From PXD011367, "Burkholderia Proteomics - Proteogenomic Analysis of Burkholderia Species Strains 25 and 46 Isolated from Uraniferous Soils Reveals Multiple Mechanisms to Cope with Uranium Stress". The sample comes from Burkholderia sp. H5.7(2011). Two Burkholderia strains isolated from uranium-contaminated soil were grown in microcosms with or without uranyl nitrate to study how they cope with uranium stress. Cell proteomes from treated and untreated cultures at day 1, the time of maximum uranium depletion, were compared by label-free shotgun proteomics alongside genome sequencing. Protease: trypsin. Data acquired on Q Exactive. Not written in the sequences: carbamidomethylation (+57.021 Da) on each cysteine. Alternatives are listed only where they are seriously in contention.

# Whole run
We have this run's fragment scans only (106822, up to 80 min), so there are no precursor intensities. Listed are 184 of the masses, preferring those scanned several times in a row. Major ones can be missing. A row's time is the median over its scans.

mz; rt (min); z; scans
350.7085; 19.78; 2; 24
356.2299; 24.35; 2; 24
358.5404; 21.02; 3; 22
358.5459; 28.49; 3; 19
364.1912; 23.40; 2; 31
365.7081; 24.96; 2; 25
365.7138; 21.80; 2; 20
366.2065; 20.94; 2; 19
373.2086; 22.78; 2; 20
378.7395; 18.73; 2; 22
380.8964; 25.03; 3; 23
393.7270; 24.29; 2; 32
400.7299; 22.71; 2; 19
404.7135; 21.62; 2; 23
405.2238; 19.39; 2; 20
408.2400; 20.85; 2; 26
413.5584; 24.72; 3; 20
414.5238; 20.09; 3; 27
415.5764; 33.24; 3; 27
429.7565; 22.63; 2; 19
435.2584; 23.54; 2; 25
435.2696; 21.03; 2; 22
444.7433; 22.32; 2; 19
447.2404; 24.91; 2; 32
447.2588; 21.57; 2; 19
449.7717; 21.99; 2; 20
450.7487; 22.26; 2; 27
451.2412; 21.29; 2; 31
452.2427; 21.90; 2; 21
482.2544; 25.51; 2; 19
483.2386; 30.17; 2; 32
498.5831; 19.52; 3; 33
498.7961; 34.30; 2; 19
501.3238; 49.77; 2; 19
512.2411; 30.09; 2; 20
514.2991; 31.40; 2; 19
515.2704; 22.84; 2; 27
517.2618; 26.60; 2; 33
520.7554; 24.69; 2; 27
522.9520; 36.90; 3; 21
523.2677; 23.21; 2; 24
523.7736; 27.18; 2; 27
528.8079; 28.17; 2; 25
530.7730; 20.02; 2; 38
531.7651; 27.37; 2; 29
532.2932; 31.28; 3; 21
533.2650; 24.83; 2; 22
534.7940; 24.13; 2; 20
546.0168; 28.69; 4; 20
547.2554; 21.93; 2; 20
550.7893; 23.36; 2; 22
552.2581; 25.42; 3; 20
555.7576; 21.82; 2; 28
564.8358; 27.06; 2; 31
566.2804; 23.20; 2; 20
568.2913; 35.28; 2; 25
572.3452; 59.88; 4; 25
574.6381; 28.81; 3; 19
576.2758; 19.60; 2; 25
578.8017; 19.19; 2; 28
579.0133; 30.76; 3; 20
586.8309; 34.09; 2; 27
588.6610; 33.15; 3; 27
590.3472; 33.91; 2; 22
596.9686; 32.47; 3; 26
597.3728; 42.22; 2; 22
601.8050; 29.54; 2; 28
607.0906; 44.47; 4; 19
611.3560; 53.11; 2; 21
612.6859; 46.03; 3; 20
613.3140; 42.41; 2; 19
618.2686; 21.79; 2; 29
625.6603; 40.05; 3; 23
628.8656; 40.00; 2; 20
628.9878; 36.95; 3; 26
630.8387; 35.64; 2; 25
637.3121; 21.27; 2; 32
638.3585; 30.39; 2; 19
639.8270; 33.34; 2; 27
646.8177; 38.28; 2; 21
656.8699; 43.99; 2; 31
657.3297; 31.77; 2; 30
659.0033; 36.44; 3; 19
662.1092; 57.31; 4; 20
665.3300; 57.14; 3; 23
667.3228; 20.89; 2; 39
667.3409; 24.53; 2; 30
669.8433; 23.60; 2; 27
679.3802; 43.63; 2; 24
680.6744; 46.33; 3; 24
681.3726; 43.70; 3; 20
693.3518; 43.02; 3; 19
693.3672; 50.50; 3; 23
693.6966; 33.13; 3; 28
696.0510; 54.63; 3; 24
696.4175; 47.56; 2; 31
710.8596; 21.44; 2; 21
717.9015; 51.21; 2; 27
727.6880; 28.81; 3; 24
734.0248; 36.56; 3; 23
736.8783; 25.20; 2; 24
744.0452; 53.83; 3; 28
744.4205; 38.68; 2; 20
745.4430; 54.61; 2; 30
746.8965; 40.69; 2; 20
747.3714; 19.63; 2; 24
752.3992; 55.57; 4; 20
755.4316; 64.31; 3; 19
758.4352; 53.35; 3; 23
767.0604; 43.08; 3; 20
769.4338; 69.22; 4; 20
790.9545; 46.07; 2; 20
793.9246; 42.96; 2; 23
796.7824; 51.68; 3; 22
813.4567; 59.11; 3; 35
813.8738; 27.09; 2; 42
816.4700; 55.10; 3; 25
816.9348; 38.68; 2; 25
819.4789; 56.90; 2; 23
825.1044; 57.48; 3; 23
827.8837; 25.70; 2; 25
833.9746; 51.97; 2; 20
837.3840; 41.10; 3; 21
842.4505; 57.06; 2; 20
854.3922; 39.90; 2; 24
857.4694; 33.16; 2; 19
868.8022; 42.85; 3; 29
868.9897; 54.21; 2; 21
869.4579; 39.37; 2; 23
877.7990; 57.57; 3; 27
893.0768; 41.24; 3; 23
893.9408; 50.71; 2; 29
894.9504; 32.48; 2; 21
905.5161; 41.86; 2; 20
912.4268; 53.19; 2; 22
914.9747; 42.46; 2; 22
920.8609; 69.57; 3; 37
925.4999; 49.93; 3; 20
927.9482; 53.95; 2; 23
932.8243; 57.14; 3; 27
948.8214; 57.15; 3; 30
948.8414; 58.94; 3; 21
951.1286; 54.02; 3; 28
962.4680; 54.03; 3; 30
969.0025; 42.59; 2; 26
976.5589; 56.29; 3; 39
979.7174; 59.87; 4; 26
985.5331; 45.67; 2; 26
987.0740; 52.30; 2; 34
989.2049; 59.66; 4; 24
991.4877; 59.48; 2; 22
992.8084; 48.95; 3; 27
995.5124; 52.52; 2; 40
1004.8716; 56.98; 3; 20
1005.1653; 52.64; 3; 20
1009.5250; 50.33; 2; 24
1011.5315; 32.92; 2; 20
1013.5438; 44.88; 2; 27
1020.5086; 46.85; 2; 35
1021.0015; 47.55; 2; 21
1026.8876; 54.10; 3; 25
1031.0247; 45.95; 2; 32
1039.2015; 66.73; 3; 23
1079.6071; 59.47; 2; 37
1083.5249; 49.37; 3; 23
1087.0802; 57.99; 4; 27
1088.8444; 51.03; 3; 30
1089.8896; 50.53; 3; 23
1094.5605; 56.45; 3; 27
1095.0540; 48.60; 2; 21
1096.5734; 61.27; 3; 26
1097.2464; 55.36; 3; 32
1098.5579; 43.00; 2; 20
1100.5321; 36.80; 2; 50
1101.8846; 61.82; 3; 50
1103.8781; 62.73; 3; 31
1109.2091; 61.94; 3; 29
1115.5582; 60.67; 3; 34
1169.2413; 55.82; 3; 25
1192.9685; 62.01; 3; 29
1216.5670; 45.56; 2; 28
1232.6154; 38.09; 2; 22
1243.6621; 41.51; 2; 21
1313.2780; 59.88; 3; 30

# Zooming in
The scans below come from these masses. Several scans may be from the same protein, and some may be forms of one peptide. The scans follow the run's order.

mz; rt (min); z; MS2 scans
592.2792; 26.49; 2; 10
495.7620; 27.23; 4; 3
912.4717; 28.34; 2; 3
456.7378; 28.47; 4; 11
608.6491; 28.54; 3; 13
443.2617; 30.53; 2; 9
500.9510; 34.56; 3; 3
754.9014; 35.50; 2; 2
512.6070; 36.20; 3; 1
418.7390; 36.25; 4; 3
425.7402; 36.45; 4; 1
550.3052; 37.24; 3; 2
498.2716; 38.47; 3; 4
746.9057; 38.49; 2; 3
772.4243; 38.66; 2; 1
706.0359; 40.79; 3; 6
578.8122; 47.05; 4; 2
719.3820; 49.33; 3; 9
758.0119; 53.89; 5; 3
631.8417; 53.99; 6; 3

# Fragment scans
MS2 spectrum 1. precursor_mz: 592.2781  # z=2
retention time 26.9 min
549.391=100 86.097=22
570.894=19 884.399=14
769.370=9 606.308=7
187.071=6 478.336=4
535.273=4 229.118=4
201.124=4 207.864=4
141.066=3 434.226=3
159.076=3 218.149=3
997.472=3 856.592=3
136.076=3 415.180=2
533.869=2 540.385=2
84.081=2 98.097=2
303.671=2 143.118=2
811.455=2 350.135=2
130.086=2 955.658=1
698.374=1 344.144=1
Proposed peptide: ADIDYATSEAK - 0.99
Fragment ions: [(84.081, "Imm-K-NH3"), (86.097, "Imm-L/I"), (130.086, "y1-NH3+"), (136.076, "Imm-Y"), (159.076, "a2+"), (187.071, "b2+"), (201.124, "y2-NH3+"), (218.149, "y2+"), (344.144, "int DID"), (350.135, "int DYA"), (415.180, "b4+"), (434.226, "y4+"), (535.273, "y5+"), (606.308, "y6+"), (769.370, "y7+"), (884.399, "y8+"), (997.472, "y9+")]

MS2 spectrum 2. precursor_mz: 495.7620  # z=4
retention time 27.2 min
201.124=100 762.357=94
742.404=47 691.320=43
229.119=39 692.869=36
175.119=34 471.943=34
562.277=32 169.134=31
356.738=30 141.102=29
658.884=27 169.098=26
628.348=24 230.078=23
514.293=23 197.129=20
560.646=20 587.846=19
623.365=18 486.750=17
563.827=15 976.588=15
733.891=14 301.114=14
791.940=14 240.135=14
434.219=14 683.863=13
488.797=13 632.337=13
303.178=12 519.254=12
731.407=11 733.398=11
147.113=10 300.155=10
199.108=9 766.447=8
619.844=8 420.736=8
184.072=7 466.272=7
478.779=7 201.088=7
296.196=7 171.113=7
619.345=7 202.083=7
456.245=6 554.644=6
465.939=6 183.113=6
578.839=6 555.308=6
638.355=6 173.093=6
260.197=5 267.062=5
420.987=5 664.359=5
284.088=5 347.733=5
Proposed peptide: NDAPVVEEVAEDKRPRR - 0.99
Fragment ions: [(175.119, "y1+"), (202.083, "a2+"), (230.078, "b2+"), (284.088, "b3-NH3+"), (296.196, "int PVV"), (300.155, "int EVA"), (301.114, "b3+"), (356.738, "y5++"), (420.736, "y14++++"), (420.987, "y14++++ iso1"), (514.293, "y8++"), (555.308, "y9-NH3++"), (560.646, "y14+++"), (563.827, "y9++"), (619.345, "y10-H2O++"), (619.844, "y10-H2O++ iso1"), (628.348, "y10++"), (683.863, "y11-H2O++"), (692.869, "y11++"), (733.398, "y12-H2O++"), (733.891, "y12-NH3++"), (742.404, "y12++"), (791.940, "y13++")]
Likely co-fragmented peptide: APAAPTPLKDKFTK [z=3] - y1+ 147.113, b2+ 169.098, b3+ 240.135, y5+ 638.355, y6+ 766.447, y8+ 976.588

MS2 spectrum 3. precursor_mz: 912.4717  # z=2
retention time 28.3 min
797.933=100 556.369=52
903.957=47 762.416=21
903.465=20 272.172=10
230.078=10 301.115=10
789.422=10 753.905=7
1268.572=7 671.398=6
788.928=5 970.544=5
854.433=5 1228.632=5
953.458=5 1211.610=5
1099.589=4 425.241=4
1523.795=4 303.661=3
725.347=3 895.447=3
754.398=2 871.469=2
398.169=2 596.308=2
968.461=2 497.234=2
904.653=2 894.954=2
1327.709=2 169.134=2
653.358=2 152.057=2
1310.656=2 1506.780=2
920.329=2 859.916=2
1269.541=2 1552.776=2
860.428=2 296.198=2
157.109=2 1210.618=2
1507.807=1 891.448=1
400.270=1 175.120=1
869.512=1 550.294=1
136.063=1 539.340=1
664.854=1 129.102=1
Relative to scan 2, the neutral mass is about 156.09 Da lighter. Recurring here: that scan's b2+, b3+ and y1+. Shifted by that mass, divided by the ion's charge: that scan's y10++ to 550.294 (y9++ here).
Proposed peptide: NDAPVVEEVAEDKRPR - 0.99
Fragment ions: [(157.109, "y1-H2O+"), (175.120, "y1+"), (230.078, "b2+"), (272.172, "y2+"), (296.198, "int PVV"), (301.115, "b3+"), (398.169, "b4+"), (425.241, "int PVVE"), (497.234, "b5+"), (539.340, "y4-NH3+"), (550.294, "y9++"), (556.369, "y4+"), (596.308, "b6+"), (671.398, "y5+"), (725.347, "b7+"), (753.905, "y13-NH3++"), (762.416, "y13++"), (788.928, "y14-H2O++"), (789.422, "y14-NH3++"), (797.933, "y14++"), (871.469, "y7+"), (903.465, "p-H2O++"), (903.957, "p-NH3++"), (953.458, "b9+"), (970.544, "y8+"), (1099.589, "y9+"), (1210.618, "y10-H2O+"), (1211.610, "y10-NH3+"), (1228.632, "y10+"), (1268.572, "b12+"), (1310.656, "y11-NH3+"), (1327.709, "y11+"), (1506.780, "y13-NH3+"), (1552.776, "b14+")]

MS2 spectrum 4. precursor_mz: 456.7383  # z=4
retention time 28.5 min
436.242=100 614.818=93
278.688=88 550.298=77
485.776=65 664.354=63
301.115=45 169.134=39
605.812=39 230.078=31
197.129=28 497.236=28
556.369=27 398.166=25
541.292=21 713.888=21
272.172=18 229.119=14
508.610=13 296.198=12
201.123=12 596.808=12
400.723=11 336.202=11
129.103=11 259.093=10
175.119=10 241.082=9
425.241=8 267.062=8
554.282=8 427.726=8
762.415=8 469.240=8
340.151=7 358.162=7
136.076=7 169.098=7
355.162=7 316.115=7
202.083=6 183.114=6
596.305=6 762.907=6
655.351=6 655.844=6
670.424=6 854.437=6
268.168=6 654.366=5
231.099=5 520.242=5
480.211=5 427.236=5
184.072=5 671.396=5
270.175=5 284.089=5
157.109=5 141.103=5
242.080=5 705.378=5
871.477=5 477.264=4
Same neutral mass as scan 3, in a different charge state and at about the same time. The peaks in common include scan 3's b6+, y1+, y2+, y4+, y5+, y7+, y9++ and y13++.
Proposed peptide: NDAPVVEEVAEDKRPR - 0.99
Fragment ions: [(141.103, "int AP-CO"), (157.109, "y1-H2O+"), (169.098, "int AP"), (169.134, "int PV-CO"), (175.119, "y1+"), (197.129, "int PV"), (201.123, "int VE-CO"), (202.083, "a2+"), (229.119, "int VE"), (230.078, "b2+"), (231.099, "int EE-CO"), (241.082, "int EE-H2O"), (259.093, "int EE"), (268.168, "int APV"), (270.175, "y4-NH3++"), (272.172, "y2+"), (278.688, "y4++"), (284.089, "b3-NH3+"), (296.198, "int PVV"), (301.115, "b3+"), (316.115, "int AED"), (336.202, "y5++"), (340.151, "int VEE-H2O"), (358.162, "int VEE"), (398.166, "b4+"), (400.723, "y6++"), (425.241, "int PVVE"), (427.236, "y7-H2O++"), (427.726, "y7-NH3++"), (436.242, "y7++"), (469.240, "a5+"), (477.264, "y8-NH3++"), (480.211, "b5-NH3+"), (485.776, "y8++"), (497.236, "b5+"), (508.610, "y13+++"), (541.292, "y9-H2O++"), (550.298, "y9++"), (554.282, "int PVVEE"), (556.369, "y4+"), (596.305, "b6+"), (605.812, "y10-H2O++"), (614.818, "y10++"), (654.366, "y5-NH3+"), (655.351, "y11-H2O++"), (655.844, "y11-NH3++"), (664.354, "y11++"), (671.396, "y5+"), (705.378, "y12-NH3++"), (713.888, "y12++"), (762.415, "y13++"), (871.477, "y7+")]

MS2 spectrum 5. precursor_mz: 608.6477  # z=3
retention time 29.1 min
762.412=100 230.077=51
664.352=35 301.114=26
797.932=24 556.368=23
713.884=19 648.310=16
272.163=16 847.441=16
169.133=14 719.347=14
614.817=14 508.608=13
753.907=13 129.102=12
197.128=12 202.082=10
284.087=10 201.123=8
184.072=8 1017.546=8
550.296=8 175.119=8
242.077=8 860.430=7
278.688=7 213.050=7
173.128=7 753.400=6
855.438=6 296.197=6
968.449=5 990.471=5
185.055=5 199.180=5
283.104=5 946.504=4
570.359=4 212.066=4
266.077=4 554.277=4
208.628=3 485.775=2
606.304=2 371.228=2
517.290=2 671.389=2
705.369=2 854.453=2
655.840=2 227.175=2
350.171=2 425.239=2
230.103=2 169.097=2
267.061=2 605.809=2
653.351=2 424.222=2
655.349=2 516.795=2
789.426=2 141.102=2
Same neutral mass as scan 4, at another charge. Shared peaks include scan 4's y5+, y8++, y9++, y10++, y11++, y12++, y13++ and y13+++.
Proposed peptide: NDAPVVEEVAEDKRPR - 0.99
Fragment ions: [(141.102, "int AP-CO"), (169.097, "int AP"), (169.133, "int PV-CO"), (175.119, "y1+"), (197.128, "int PV"), (202.082, "a2+"), (212.066, "b2-H2O+"), (213.050, "b2-NH3+"), (230.077, "b2+"), (278.688, "y4++"), (283.104, "b3-H2O+"), (284.087, "b3-NH3+"), (296.197, "int PVV"), (301.114, "b3+"), (425.239, "int PVVE"), (485.775, "y8++"), (508.608, "y13+++"), (550.296, "y9++"), (556.368, "y4+"), (605.809, "y10-H2O++"), (606.304, "y10-NH3++"), (614.817, "y10++"), (653.351, "int PVVEEV"), (655.349, "y11-H2O++"), (655.840, "y11-NH3++"), (664.352, "y11++"), (671.389, "y5+"), (705.369, "y12-NH3++"), (713.884, "y12++"), (753.400, "y13-H2O++"), (762.412, "y13++"), (797.932, "y14++"), (854.453, "y7-NH3+"), (855.438, "y15++")]
Likely co-fragmented peptide: TVAVKAPGFGDR [z=2] - b2+ 201.123, b3+ 272.163, b4+ 371.228, b6+ 570.359, y6+ 648.310, y7+ 719.347, y8+ 847.441, y9+ 946.504, y10+ 1017.546

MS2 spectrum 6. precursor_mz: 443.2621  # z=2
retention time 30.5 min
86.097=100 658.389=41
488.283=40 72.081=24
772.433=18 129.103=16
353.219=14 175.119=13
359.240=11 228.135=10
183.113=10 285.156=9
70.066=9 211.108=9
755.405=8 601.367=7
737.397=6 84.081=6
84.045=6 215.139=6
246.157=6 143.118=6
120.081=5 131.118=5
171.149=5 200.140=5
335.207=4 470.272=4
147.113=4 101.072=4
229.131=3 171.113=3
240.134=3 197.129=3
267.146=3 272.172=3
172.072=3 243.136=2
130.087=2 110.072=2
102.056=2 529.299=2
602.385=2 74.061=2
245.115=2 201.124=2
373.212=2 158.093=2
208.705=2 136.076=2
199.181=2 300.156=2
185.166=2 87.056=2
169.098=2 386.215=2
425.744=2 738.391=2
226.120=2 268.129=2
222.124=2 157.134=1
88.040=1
Proposed peptide: LNGIEIAR - 0.99
Fragment ions: [(84.045, "Imm-E-H2O"), (86.097, "Imm-L/I"), (87.056, "Imm-N"), (102.056, "Imm-E"), (143.118, "int GI-CO"), (158.093, "y1-NH3+"), (171.113, "int GI"), (172.072, "int NG"), (175.119, "y1+"), (200.140, "a2+"), (211.108, "b2-NH3+"), (215.139, "int IE-CO"), (228.135, "b2+"), (229.131, "y2-NH3+"), (243.136, "int IE"), (246.157, "y2+"), (267.146, "b3-H2O+"), (268.129, "b3-NH3+"), (285.156, "b3+"), (300.156, "int GIE"), (359.240, "y3+"), (470.272, "y4-H2O+"), (488.283, "y4+"), (601.367, "y5+"), (658.389, "y6+"), (755.405, "y7-NH3+"), (772.433, "y7+")]

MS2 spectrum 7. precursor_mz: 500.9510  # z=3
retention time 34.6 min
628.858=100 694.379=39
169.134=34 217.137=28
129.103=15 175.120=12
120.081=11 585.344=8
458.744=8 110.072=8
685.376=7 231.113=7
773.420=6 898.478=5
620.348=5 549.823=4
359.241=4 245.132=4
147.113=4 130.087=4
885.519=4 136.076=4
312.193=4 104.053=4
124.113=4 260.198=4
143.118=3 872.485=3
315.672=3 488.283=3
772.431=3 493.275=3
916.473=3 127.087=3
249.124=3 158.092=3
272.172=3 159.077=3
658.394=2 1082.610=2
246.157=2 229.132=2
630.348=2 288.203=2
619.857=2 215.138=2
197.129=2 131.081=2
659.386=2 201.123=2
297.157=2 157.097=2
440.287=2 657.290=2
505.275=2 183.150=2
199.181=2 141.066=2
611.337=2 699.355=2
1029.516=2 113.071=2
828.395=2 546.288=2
Against scan 6, the neutral mass is about 615.32 Da heavier. Recurring here: that scan's y1+, y2+, y3+, y4+, y6+ and y7+.
Proposed peptide: IMSAGRLNGIEIAR - 0.99
Fragment ions: [(104.053, "Imm-M"), (131.081, "int SA-CO"), (141.066, "int SA-H2O"), (158.092, "y1-NH3+"), (159.077, "int SA"), (175.120, "y1+"), (217.137, "a2+"), (229.132, "y2-NH3+"), (245.132, "b2+"), (246.157, "y2+"), (359.241, "y3+"), (488.283, "y4+"), (549.823, "y10++"), (585.344, "y11++"), (619.857, "y12-H2O++"), (620.348, "y12-NH3++"), (628.858, "y12++"), (658.394, "y6+"), (685.376, "y13-H2O++"), (694.379, "y13++"), (772.431, "y7+"), (885.519, "y8+")]

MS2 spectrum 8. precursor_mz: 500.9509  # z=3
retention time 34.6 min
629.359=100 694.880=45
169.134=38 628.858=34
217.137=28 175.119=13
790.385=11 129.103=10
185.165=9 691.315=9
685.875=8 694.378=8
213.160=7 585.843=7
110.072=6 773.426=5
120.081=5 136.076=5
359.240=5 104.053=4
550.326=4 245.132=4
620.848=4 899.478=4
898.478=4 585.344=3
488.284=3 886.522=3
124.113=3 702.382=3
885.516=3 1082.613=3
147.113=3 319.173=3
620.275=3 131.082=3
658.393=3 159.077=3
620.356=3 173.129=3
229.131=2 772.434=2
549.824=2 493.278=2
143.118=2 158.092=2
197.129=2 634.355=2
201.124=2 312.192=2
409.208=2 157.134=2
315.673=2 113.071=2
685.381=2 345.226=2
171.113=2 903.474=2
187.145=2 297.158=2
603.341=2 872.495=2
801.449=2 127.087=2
The same precursor as scan 7 and at about the same time. The peaks in common include that scan's y4+, y6+, y7+, y8+, y10++, y11++, y12++ and y13++.
Proposed peptide: IMSAGRLNGIEIAR - 0.99
Fragment ions: [(104.053, "Imm-M"), (158.092, "y1-NH3+"), (175.119, "y1+"), (217.137, "a2+"), (229.131, "y2-NH3+"), (245.132, "b2+"), (359.240, "y3+"), (488.284, "y4+"), (549.824, "y10++"), (585.344, "y11++"), (628.858, "y12++"), (658.393, "y6+"), (694.378, "y13++"), (772.434, "y7+"), (885.516, "y8+")]

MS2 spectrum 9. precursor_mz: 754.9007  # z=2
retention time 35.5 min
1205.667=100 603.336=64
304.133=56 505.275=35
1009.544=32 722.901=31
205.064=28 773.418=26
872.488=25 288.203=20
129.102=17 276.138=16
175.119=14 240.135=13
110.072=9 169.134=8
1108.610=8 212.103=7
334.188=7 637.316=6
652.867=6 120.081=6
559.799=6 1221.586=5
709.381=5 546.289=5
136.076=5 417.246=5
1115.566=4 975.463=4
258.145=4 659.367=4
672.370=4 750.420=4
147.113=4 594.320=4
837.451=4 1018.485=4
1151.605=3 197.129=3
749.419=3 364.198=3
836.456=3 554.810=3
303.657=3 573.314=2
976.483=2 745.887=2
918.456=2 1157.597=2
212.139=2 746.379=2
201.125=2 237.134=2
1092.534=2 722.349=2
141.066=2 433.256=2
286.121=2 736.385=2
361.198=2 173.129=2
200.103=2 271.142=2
Proposed peptide: M(+15.99)GVPVHVNIEEIR - 0.99
Fragment ions: [(110.072, "Imm-H"), (141.066, "b2-CH4SO+"), (169.134, "int VP-CO"), (175.119, "y1+"), (197.129, "int VP"), (205.064, "b2+"), (237.134, "int VH"), (240.135, "b3-CH4SO+"), (276.138, "a3+"), (286.121, "b3-H2O+"), (288.203, "y2+"), (304.133, "b3+"), (334.188, "int PVH"), (417.246, "y3+"), (433.256, "int VPVH"), (505.275, "y8++"), (546.289, "y4+"), (554.810, "y9++"), (573.314, "b6-CH4SO+"), (603.336, "y10++"), (637.316, "b6+"), (652.867, "y11++"), (659.367, "y5+"), (672.370, "y12-H2O++"), (722.901, "p-CH4SO++"), (736.385, "b7+"), (745.887, "p-H2O++"), (746.379, "p-NH3++"), (773.418, "y6+"), (872.488, "y7+"), (1009.544, "y8+"), (1108.610, "y9+"), (1157.597, "b11-CH4SO+"), (1205.667, "y10+"), (1221.586, "b11+")]

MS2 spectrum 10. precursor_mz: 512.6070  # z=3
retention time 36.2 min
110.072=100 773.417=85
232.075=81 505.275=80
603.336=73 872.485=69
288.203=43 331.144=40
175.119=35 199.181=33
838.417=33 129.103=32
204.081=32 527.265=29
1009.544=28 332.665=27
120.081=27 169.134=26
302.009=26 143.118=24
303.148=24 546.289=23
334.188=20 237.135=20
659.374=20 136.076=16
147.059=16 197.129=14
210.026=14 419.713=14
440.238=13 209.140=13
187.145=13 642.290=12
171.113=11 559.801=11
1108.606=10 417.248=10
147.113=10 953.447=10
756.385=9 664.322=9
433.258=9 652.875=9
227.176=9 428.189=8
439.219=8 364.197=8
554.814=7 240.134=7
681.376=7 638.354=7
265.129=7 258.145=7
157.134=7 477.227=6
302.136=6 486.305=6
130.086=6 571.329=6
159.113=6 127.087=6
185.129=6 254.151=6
Against scan 9, this peptide measures about 27.01 Da heavier. Recurring here: that scan's y6+, y7+, y8+, y8++, y9+, y9++, y10++ and y11++. Shifted by that mass: scan 9's b2+ to 232.075, b3+ to 331.144, b6+ to 664.322.
Proposed peptide: (+43.01)-MGVPVHVNIEEIR - 0.85
Fragment ions: [(110.072, "Imm-H"), (147.059, "a1+"), (169.134, "int VP-CO"), (175.119, "y1+"), (197.129, "int VP"), (204.081, "a2+"), (209.140, "int VH-CO"), (232.075, "b2+"), (237.135, "int VH"), (254.151, "int GVP"), (288.203, "y2+"), (303.148, "a3+"), (331.144, "b3+"), (332.665, "b6++"), (334.188, "int PVH"), (417.248, "y3+"), (433.258, "int VPVH"), (439.219, "b8++"), (505.275, "y8++"), (527.265, "b5+"), (546.289, "y4+"), (554.814, "y9++"), (603.336, "y10++"), (652.875, "y11++"), (659.374, "y5+"), (664.322, "b6+"), (681.376, "y12++"), (756.385, "y6-NH3+"), (773.417, "y6+"), (872.485, "y7+"), (1009.544, "y8+"), (1108.606, "y9+")]

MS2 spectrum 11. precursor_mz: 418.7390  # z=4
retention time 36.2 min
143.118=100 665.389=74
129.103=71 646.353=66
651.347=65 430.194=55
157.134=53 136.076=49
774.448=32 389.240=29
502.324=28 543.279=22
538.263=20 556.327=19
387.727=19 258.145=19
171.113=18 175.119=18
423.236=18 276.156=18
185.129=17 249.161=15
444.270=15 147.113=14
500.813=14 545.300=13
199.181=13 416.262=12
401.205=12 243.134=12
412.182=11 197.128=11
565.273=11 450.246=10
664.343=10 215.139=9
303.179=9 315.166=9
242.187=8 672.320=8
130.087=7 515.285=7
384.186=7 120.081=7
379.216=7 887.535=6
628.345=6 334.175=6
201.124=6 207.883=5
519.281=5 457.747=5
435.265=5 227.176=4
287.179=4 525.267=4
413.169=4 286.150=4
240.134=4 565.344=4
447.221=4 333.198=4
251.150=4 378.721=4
Proposed peptide: KGEDIELLKTELQR - 0.99
Fragment ions: [(175.119, "y1+"), (286.150, "y2-NH3+"), (303.179, "y2+"), (315.166, "b3+"), (378.721, "y6-H2O++"), (379.216, "y6-NH3++"), (387.727, "y6++"), (412.182, "b4-H2O+"), (413.169, "b4-NH3+"), (416.262, "y3+"), (430.194, "b4+"), (435.265, "y7-H2O++"), (444.270, "y7++"), (500.813, "y8++"), (515.285, "y13+++"), (525.267, "b5-H2O+"), (543.279, "b5+"), (545.300, "y4+"), (556.327, "y9-H2O++"), (628.345, "y5-H2O+"), (646.353, "y5+"), (672.320, "b6+"), (774.448, "y6+"), (887.535, "y7+")]
Likely co-fragmented peptide: GLYLLEK [z=2] - y1+ 147.113, b2+ 171.113, y2+ 276.156, b3+ 334.175, y3+ 389.240, y4+ 502.324, y5+ 665.389

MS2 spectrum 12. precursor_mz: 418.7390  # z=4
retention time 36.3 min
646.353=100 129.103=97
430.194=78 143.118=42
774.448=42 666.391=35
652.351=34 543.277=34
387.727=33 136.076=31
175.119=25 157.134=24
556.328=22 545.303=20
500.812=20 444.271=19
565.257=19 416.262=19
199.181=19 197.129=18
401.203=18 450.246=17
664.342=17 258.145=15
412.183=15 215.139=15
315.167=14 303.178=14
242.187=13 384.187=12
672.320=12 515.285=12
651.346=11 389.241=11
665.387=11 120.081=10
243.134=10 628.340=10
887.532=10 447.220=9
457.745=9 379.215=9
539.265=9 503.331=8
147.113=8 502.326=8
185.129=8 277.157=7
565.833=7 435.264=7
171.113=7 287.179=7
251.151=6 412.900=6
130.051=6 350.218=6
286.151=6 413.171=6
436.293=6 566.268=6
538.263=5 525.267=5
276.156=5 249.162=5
Same precursor as scan 11 and at about the same time. Recurring here: scan 11's y4+, y5+, y6+, y6++, y7+, y7++, y8++ and y13+++.
Proposed peptide: KGEDIELLKTELQR - 0.99
Fragment ions: [(175.119, "y1+"), (215.139, "int IE-CO"), (242.187, "int LK"), (243.134, "int IE"), (286.151, "y2-NH3+"), (303.178, "y2+"), (315.167, "b3+"), (379.215, "y6-NH3++"), (387.727, "y6++"), (412.183, "b4-H2O+"), (413.171, "b4-NH3+"), (416.262, "y3+"), (430.194, "b4+"), (435.264, "y7-H2O++"), (444.271, "y7++"), (500.812, "y8++"), (515.285, "y13+++"), (525.267, "b5-H2O+"), (543.277, "b5+"), (545.303, "y4+"), (556.328, "y9-H2O++"), (628.340, "y5-H2O+"), (646.353, "y5+"), (672.320, "b6+"), (774.448, "y6+"), (887.532, "y7+")]

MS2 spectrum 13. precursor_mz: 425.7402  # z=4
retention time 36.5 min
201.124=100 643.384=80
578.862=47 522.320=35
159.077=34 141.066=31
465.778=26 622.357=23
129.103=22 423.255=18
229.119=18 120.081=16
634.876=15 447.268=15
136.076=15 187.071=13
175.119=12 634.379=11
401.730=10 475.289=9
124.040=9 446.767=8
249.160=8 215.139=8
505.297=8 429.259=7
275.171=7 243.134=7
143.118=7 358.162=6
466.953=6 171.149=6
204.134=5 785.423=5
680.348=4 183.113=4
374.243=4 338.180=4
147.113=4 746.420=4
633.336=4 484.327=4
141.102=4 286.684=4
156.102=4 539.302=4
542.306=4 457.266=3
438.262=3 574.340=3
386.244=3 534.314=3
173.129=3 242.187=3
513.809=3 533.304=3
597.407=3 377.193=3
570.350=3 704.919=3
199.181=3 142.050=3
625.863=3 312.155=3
Proposed peptide: GEDIELLKTELQRR - 0.99
Fragment ions: [(159.077, "a2+"), (175.119, "y1+"), (187.071, "b2+"), (201.124, "int DI-CO"), (215.139, "int IE-CO"), (229.119, "int DI"), (242.187, "int LK"), (243.134, "int IE"), (286.684, "y4++"), (358.162, "int EDI"), (386.244, "y9+++"), (401.730, "y6++"), (429.259, "y10+++"), (457.266, "y7-NH3++"), (465.778, "y7++"), (466.953, "y11+++"), (505.297, "y12+++"), (513.809, "y8-NH3++"), (522.320, "y8++"), (570.350, "y9-NH3++"), (578.862, "y9++"), (634.379, "y10-H2O++"), (634.876, "y10-NH3++"), (643.384, "y10++"), (785.423, "y6-NH3+")]

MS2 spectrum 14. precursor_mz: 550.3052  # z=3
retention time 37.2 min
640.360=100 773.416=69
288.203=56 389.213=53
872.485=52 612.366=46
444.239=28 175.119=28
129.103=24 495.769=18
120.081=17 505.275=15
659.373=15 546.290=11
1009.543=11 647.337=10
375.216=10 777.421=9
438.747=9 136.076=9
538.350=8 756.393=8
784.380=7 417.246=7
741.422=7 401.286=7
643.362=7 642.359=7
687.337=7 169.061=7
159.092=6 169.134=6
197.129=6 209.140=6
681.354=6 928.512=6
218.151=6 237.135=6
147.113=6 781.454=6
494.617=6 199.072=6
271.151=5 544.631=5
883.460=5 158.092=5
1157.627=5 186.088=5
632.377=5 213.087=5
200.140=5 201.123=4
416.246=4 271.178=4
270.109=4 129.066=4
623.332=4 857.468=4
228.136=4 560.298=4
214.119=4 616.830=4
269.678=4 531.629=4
Relative to scan 10, the neutral mass is about 113.09 Da heavier. Recurring here: scan 10's y2+, y3+, y4+, y5+, y6+, y7+, y8+ and y8++. Moved by the same mass, divided by the ion's charge: that scan's b3+ to 444.239 (b4+ here), b5+ to 640.360 (b6+ here), b6+ to 777.421 (b7+ here), b6++ to 389.213 (b7++ here), b8++ to 495.769 (b9++ here).
Proposed peptide: RMGVPVHVNIEEIR - 0.99
Fragment ions: [(158.092, "y1-NH3+"), (169.134, "int VP-CO"), (175.119, "y1+"), (197.129, "int VP"), (200.140, "int NI-CO"), (209.140, "int VH-CO"), (214.119, "int VN"), (228.136, "int NI"), (237.135, "int VH"), (271.151, "b5++"), (271.178, "y2-NH3+"), (288.203, "y2+"), (389.213, "b7++"), (416.246, "a4+"), (417.246, "y3+"), (438.747, "b8++"), (444.239, "b4+"), (495.769, "b9++"), (505.275, "y8++"), (544.631, "p-NH3+++"), (546.290, "y4+"), (612.366, "a6+"), (616.830, "b11++"), (623.332, "b6-NH3+"), (640.360, "b6+"), (659.373, "y5+"), (681.354, "b12++"), (756.393, "y6-NH3+"), (773.416, "y6+"), (777.421, "b7+"), (872.485, "y7+"), (1009.543, "y8+")]

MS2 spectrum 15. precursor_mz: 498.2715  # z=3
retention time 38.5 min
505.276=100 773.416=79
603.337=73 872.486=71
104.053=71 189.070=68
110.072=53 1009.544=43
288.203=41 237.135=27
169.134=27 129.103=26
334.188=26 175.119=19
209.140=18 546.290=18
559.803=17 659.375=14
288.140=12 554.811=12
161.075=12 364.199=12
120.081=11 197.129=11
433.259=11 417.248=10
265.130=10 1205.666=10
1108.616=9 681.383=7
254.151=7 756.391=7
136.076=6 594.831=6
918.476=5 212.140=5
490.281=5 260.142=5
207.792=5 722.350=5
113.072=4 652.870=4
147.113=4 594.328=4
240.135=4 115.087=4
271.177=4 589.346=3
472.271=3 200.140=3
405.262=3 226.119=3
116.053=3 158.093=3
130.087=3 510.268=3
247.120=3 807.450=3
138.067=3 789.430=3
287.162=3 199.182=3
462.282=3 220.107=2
Compared with scan 9, the neutral mass is about 15.99 Da lighter. The peaks in common include that scan's y7+, y8+, y8++, y9+, y9++, y10+, y10++ and y11++. Moved by the same mass: that scan's b2+ to 189.070, b3+ to 288.140.
Proposed peptide: MGVPVHVNIEEIR - 0.99
Fragment ions: [(104.053, "Imm-M"), (110.072, "Imm-H"), (158.093, "y1-NH3+"), (161.075, "a2+"), (169.134, "int VP-CO"), (175.119, "y1+"), (189.070, "b2+"), (197.129, "int VP"), (209.140, "int VH-CO"), (237.135, "int VH"), (254.151, "int GVP"), (260.142, "a3+"), (271.177, "y2-NH3+"), (288.140, "b3+"), (288.203, "y2+"), (334.188, "int PVH"), (417.248, "y3+"), (433.259, "int VPVH"), (505.276, "y8++"), (546.290, "y4+"), (554.811, "y9++"), (594.328, "y10-H2O++"), (603.337, "y10++"), (652.870, "y11++"), (659.375, "y5+"), (681.383, "y12++"), (756.391, "y6-NH3+"), (773.416, "y6+"), (872.486, "y7+"), (1009.544, "y8+"), (1108.616, "y9+"), (1205.666, "y10+")]

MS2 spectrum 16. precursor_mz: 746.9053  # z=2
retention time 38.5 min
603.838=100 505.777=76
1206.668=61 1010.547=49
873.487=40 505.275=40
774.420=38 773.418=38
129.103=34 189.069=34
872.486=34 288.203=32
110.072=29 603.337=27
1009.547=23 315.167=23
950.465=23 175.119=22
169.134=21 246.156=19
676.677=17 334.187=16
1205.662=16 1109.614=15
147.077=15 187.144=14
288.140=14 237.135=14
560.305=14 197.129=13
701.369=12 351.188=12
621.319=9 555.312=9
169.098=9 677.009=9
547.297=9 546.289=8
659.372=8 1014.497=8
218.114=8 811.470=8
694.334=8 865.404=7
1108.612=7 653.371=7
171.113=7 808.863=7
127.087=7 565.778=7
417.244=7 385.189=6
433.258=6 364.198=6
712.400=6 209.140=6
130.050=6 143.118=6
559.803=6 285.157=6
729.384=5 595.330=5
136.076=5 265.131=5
The same neutral mass as scan 15, in a different charge state and at about the same time. Recurring here: scan 15's y5+, y6+, y7+, y8+, y8++, y9+, y10+ and y10++.
Proposed peptide: MGVPVHVNIEEIR - 0.99
Fragment ions: [(110.072, "Imm-H"), (175.119, "y1+"), (189.069, "b2+"), (288.140, "b3+"), (288.203, "y2+"), (334.187, "int PVH"), (385.189, "b4+"), (417.244, "y3+"), (433.258, "int VPVH"), (505.275, "y8++"), (546.289, "y4+"), (547.297, "int PVHVN"), (603.337, "y10++"), (621.319, "b6+"), (659.372, "y5+"), (773.418, "y6+"), (774.420, "y6+ iso1"), (872.486, "y7+"), (1009.547, "y8+"), (1108.612, "y9+"), (1205.662, "y10+")]

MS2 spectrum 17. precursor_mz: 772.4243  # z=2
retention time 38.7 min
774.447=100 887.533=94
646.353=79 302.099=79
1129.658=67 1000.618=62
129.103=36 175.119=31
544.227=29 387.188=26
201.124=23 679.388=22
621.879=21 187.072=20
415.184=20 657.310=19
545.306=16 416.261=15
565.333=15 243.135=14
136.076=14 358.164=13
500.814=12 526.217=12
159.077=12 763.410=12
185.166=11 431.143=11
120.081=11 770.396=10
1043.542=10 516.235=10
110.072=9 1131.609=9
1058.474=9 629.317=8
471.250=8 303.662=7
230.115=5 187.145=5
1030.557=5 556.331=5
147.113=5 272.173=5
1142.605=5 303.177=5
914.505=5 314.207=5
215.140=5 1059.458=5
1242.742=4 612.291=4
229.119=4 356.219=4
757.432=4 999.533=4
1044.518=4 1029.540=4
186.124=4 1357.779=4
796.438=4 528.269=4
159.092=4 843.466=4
Relative to scan 11, this peptide measures about 128.09 Da lighter. The peaks in common include that scan's y1+, y2+, y3+, y4+, y5+, y6+, y7+ and y8++. Moved by the same mass: scan 11's b3+ to 187.072 (b2+ here), b4+ to 302.099 (b3+ here), b5+ to 415.184 (b4+ here), b6+ to 544.227 (b5+ here).
Proposed peptide: GEDIELLKTELQR - 0.99
Fragment ions: [(159.077, "a2+"), (175.119, "y1+"), (187.072, "b2+"), (201.124, "int DI-CO"), (215.140, "int IE-CO"), (229.119, "int DI"), (243.135, "int IE"), (302.099, "b3+"), (303.177, "y2+"), (356.219, "int IEL"), (358.164, "int EDI"), (387.188, "a4+"), (415.184, "b4+"), (416.261, "y3+"), (500.814, "y8++"), (526.217, "b5-H2O+"), (544.227, "b5+"), (545.306, "y4+"), (556.331, "y9-H2O++"), (565.333, "y9++"), (621.879, "y10++"), (629.317, "a6+"), (646.353, "y5+"), (657.310, "b6+"), (679.388, "y11++"), (763.410, "p-H2O++"), (770.396, "b7+"), (774.447, "y6+"), (887.533, "y7+"), (999.533, "b9+"), (1000.618, "y8+"), (1129.658, "y9+"), (1242.742, "y10+"), (1357.779, "y11+")]

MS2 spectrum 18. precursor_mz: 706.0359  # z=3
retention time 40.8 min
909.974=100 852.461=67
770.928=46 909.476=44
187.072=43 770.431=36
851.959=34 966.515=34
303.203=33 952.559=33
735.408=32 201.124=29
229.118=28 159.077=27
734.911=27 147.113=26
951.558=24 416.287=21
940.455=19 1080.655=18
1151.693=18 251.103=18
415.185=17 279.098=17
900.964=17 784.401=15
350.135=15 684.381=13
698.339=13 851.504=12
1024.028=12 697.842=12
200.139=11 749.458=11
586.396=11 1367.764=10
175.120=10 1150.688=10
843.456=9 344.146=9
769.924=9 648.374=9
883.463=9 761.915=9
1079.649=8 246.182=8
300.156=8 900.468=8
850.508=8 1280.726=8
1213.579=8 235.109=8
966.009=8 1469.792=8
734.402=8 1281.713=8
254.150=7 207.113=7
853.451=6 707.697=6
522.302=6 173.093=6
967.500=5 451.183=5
Relative to scan 1, this peptide measures about 932.54 Da heavier. The peaks in common include that scan's b2+ and b4+. Shifted by that mass: that scan's y2+ to 1150.688 (y11+ here).
Proposed peptide: ADIDYATSEAKTTYGIIGVK - 0.99
Fragment ions: [(147.113, "y1+"), (159.077, "a2+"), (187.072, "b2+"), (246.182, "y2+"), (300.156, "b3+"), (303.203, "y3+"), (344.146, "int DID"), (350.135, "int DYA"), (415.185, "b4+"), (416.287, "y4+"), (451.183, "int DYAT"), (586.396, "y6+"), (734.402, "y14++"), (749.458, "y7+"), (769.924, "y15++"), (850.508, "y8+"), (900.468, "y17-NH3++"), (900.964, "y17-NH3++ iso1"), (951.558, "y9+"), (1079.649, "y10+"), (1150.688, "y11+")]

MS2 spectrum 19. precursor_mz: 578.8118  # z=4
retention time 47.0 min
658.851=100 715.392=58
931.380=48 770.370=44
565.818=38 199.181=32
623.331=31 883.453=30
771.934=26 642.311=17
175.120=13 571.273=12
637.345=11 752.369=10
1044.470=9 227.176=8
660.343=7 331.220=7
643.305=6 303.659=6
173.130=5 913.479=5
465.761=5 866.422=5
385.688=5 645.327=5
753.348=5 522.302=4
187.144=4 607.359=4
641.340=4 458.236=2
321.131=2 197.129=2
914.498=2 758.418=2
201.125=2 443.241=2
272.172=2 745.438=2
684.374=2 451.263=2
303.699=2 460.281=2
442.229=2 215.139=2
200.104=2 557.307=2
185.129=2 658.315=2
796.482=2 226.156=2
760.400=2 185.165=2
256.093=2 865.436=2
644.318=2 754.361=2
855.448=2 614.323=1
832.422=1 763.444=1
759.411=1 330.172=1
Proposed peptide: KPETDAQLIADSITQQLERR - 0.99
Fragment ions: [(173.130, "int SI-CO"), (175.120, "y1+"), (185.129, "int IA"), (187.144, "int IT-CO"), (197.129, "int IT-H2O"), (199.181, "int LI-CO"), (200.104, "int AQ"), (201.125, "int SI"), (215.139, "int IT"), (226.156, "b2+"), (227.176, "int LI"), (331.220, "y2+"), (385.688, "b7++"), (442.229, "b8++"), (443.241, "y3-NH3+"), (465.761, "y7++"), (522.302, "y8++"), (557.307, "y9-NH3++"), (565.818, "y9++"), (571.273, "b5+"), (614.323, "y10-H2O++"), (623.331, "y10++"), (642.311, "b6+"), (658.851, "y11++"), (684.374, "y5-NH3+"), (715.392, "y12++"), (753.348, "b7-NH3+"), (770.370, "b7+"), (771.934, "y13++"), (865.436, "b8-H2O+"), (866.422, "b8-NH3+"), (883.453, "b8+"), (913.479, "y7-NH3+")]

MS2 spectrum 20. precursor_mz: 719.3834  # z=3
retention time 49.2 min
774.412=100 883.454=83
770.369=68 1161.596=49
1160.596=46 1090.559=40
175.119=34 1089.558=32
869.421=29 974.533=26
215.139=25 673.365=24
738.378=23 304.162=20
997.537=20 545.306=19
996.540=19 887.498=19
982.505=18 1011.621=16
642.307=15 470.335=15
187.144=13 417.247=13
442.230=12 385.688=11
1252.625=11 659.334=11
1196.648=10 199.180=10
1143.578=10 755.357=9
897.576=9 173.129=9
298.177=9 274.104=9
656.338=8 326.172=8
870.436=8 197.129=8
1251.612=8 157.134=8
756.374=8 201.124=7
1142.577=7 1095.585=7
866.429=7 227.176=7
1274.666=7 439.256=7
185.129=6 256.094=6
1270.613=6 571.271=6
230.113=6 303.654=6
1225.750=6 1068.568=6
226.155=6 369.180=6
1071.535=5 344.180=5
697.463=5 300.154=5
Relative to scan 19, the neutral mass is about 156.09 Da lighter. The peaks in common include that scan's b2+, b5+, b6+, b7+, b7++, b8+, b8++ and y1+.
Proposed peptide: KPETDAQLIADSITQQLER - 0.99
Fragment ions: [(157.134, "int IA-CO"), (173.129, "int SI-CO"), (175.119, "y1+"), (185.129, "int IA"), (187.144, "int IT-CO"), (197.129, "int IT-H2O"), (199.180, "int LI-CO"), (201.124, "int SI"), (215.139, "int IT"), (226.155, "b2+"), (227.176, "int LI"), (230.113, "int TQ"), (256.094, "int ADS-H2O"), (274.104, "int ADS"), (300.154, "int IAD"), (304.162, "y2+"), (385.688, "b7++"), (417.247, "y3+"), (442.230, "b8++"), (545.306, "y4+"), (571.271, "b5+"), (642.307, "b6+"), (656.338, "y5-NH3+"), (673.365, "y5+"), (770.369, "b7+"), (774.412, "y6+"), (866.429, "b8-NH3+"), (870.436, "b16++"), (883.454, "b8+"), (887.498, "y7+"), (974.533, "y8+"), (982.505, "b18-H2O++"), (996.540, "b9+"), (997.537, "b9+ iso1"), (1071.535, "y9-H2O+"), (1089.558, "y9+"), (1090.559, "y9+ iso1"), (1142.577, "y10-H2O+"), (1143.578, "y10-NH3+"), (1160.596, "y10+"), (1161.596, "y10+ iso1"), (1251.612, "b12-H2O+"), (1252.625, "b12-H2O+ iso1")]

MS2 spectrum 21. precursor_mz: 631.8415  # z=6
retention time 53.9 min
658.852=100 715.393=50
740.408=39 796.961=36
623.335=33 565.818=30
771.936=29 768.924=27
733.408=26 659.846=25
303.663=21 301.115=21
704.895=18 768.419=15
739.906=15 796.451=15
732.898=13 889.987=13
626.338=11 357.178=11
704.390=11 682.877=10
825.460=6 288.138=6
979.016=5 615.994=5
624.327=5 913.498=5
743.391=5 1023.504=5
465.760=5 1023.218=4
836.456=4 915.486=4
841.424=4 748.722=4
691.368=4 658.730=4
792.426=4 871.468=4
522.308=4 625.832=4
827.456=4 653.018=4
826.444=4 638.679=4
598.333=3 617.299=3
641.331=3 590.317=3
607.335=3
Compared with scan 19, the neutral mass is about 1473.79 Da heavier. Shared peaks include that scan's y7++, y8++, y9++, y10++, y11++, y12++ and y13++.
Proposed peptide: MGVPVHVNIEEIRKPETDAQLIADSITQQLERR - 0.90
Fragment ions: [(288.138, "b3+"), (357.178, "int NIE"), (465.760, "y7++"), (522.308, "y8++"), (565.818, "y9++"), (623.335, "y10++"), (658.852, "y11++"), (659.846, "b12++"), (715.393, "y12++"), (748.722, "b20+++"), (771.936, "y13++"), (827.456, "y14-NH3++")]

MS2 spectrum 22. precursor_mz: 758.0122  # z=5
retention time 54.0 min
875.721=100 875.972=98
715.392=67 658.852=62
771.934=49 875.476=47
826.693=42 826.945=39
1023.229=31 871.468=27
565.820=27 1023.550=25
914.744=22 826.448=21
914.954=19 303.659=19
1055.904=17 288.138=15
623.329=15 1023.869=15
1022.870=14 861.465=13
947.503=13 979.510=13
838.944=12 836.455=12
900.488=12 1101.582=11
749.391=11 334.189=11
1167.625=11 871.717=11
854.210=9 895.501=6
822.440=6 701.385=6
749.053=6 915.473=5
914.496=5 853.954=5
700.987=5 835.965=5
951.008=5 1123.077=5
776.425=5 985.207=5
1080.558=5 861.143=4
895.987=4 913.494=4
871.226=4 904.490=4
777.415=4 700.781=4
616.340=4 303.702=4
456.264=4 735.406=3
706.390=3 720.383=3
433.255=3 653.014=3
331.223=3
The same neutral mass as scan 21, at another charge and at about the same time. The peaks in common include that scan's b3+, y9++, y10++, y11++, y12++ and y13++.
Proposed peptide: MGVPVHVNIEEIRKPETDAQLIADSITQQLERR - 0.90
Fragment ions: [(288.138, "b3+"), (331.223, "y2+"), (334.189, "int PVH"), (433.255, "int VPVH"), (565.820, "y9++"), (623.329, "y10++"), (658.852, "y11++"), (706.390, "y12-H2O++"), (715.392, "y12++"), (720.383, "b7+"), (771.934, "y13++"), (826.945, "y14-H2O++"), (835.965, "y14++"), (861.143, "y22+++"), (871.468, "y15++"), (913.494, "y7-NH3+"), (947.503, "b9+"), (979.510, "y17++"), (1022.870, "y26+++"), (1055.904, "y27+++"), (1101.582, "y28+++")]

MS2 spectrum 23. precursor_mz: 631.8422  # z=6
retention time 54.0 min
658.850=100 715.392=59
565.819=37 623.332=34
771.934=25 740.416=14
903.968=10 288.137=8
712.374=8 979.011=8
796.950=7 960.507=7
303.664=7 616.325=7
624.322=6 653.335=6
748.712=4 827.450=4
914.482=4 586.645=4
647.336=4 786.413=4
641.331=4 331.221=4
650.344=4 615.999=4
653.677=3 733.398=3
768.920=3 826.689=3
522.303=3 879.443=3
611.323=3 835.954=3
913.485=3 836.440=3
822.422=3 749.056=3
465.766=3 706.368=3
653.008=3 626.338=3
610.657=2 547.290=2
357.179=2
Same precursor as scan 21 and at about the same time. Recurring here: that scan's b20+++, y7++, y8++, y9++, y10++, y11++, y12++ and y13++.
Proposed peptide: MGVPVHVNIEEIRKPETDAQLIADSITQQLERR - 0.90
Fragment ions: [(288.137, "b3+"), (331.221, "y2+"), (357.179, "int NIE"), (465.766, "y7++"), (522.303, "y8++"), (565.819, "y9++"), (623.332, "y10++"), (650.344, "y11-NH3++"), (658.850, "y11++"), (715.392, "y12++"), (748.712, "b20+++"), (771.934, "y13++"), (786.413, "b21+++"), (827.450, "y14-NH3++"), (835.954, "y14++"), (913.485, "y7-NH3+")]

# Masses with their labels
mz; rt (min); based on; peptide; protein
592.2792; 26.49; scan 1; ADIDYATSEAK; rpsC
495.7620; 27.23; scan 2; NDAPVVEEVAEDKRPRR; rpsC
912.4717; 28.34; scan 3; NDAPVVEEVAEDKRPR; rpsC
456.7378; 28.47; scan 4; NDAPVVEEVAEDKRPR; rpsC
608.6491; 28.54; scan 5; NDAPVVEEVAEDKRPR; rpsC
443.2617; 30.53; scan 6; LNGIEIAR; rpsC
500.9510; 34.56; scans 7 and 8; IMSAGRLNGIEIAR; rpsC
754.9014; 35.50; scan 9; M(+15.99)GVPVHVNIEEIR; rpsC
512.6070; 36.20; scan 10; (+43.01)-MGVPVHVNIEEIR; rpsC
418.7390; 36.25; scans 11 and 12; KGEDIELLKTELQR; rpsC
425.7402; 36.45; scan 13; GEDIELLKTELQRR; rpsC
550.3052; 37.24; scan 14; RMGVPVHVNIEEIR; rpsC
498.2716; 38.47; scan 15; MGVPVHVNIEEIR; rpsC
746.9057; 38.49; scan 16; MGVPVHVNIEEIR; rpsC
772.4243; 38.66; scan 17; GEDIELLKTELQR; rpsC
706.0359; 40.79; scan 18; ADIDYATSEAKTTYGIIGVK; rpsC
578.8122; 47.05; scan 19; KPETDAQLIADSITQQLERR; rpsC
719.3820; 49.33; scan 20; KPETDAQLIADSITQQLER; rpsC
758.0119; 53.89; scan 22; MGVPVHVNIEEIRKPETDAQLIADSITQQLERR; rpsC
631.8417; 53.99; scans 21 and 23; MGVPVHVNIEEIRKPETDAQLIADSITQQLERR; rpsC

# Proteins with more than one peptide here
- Scans 1, 2, 3, 4, 5, 6, 7, 8, 9, 10, 11, 12, 13, 14, 15, 16, 17, 18, 19, 20, 21, 22 and 23: 14 peptides of Small ribosomal subunit protein uS3 (rpsC, A0A106DIP4, Burkholderia ubonensis). These scans cover residues 80-127, 151-164, 180-199 and 211-227 of its 266 residues.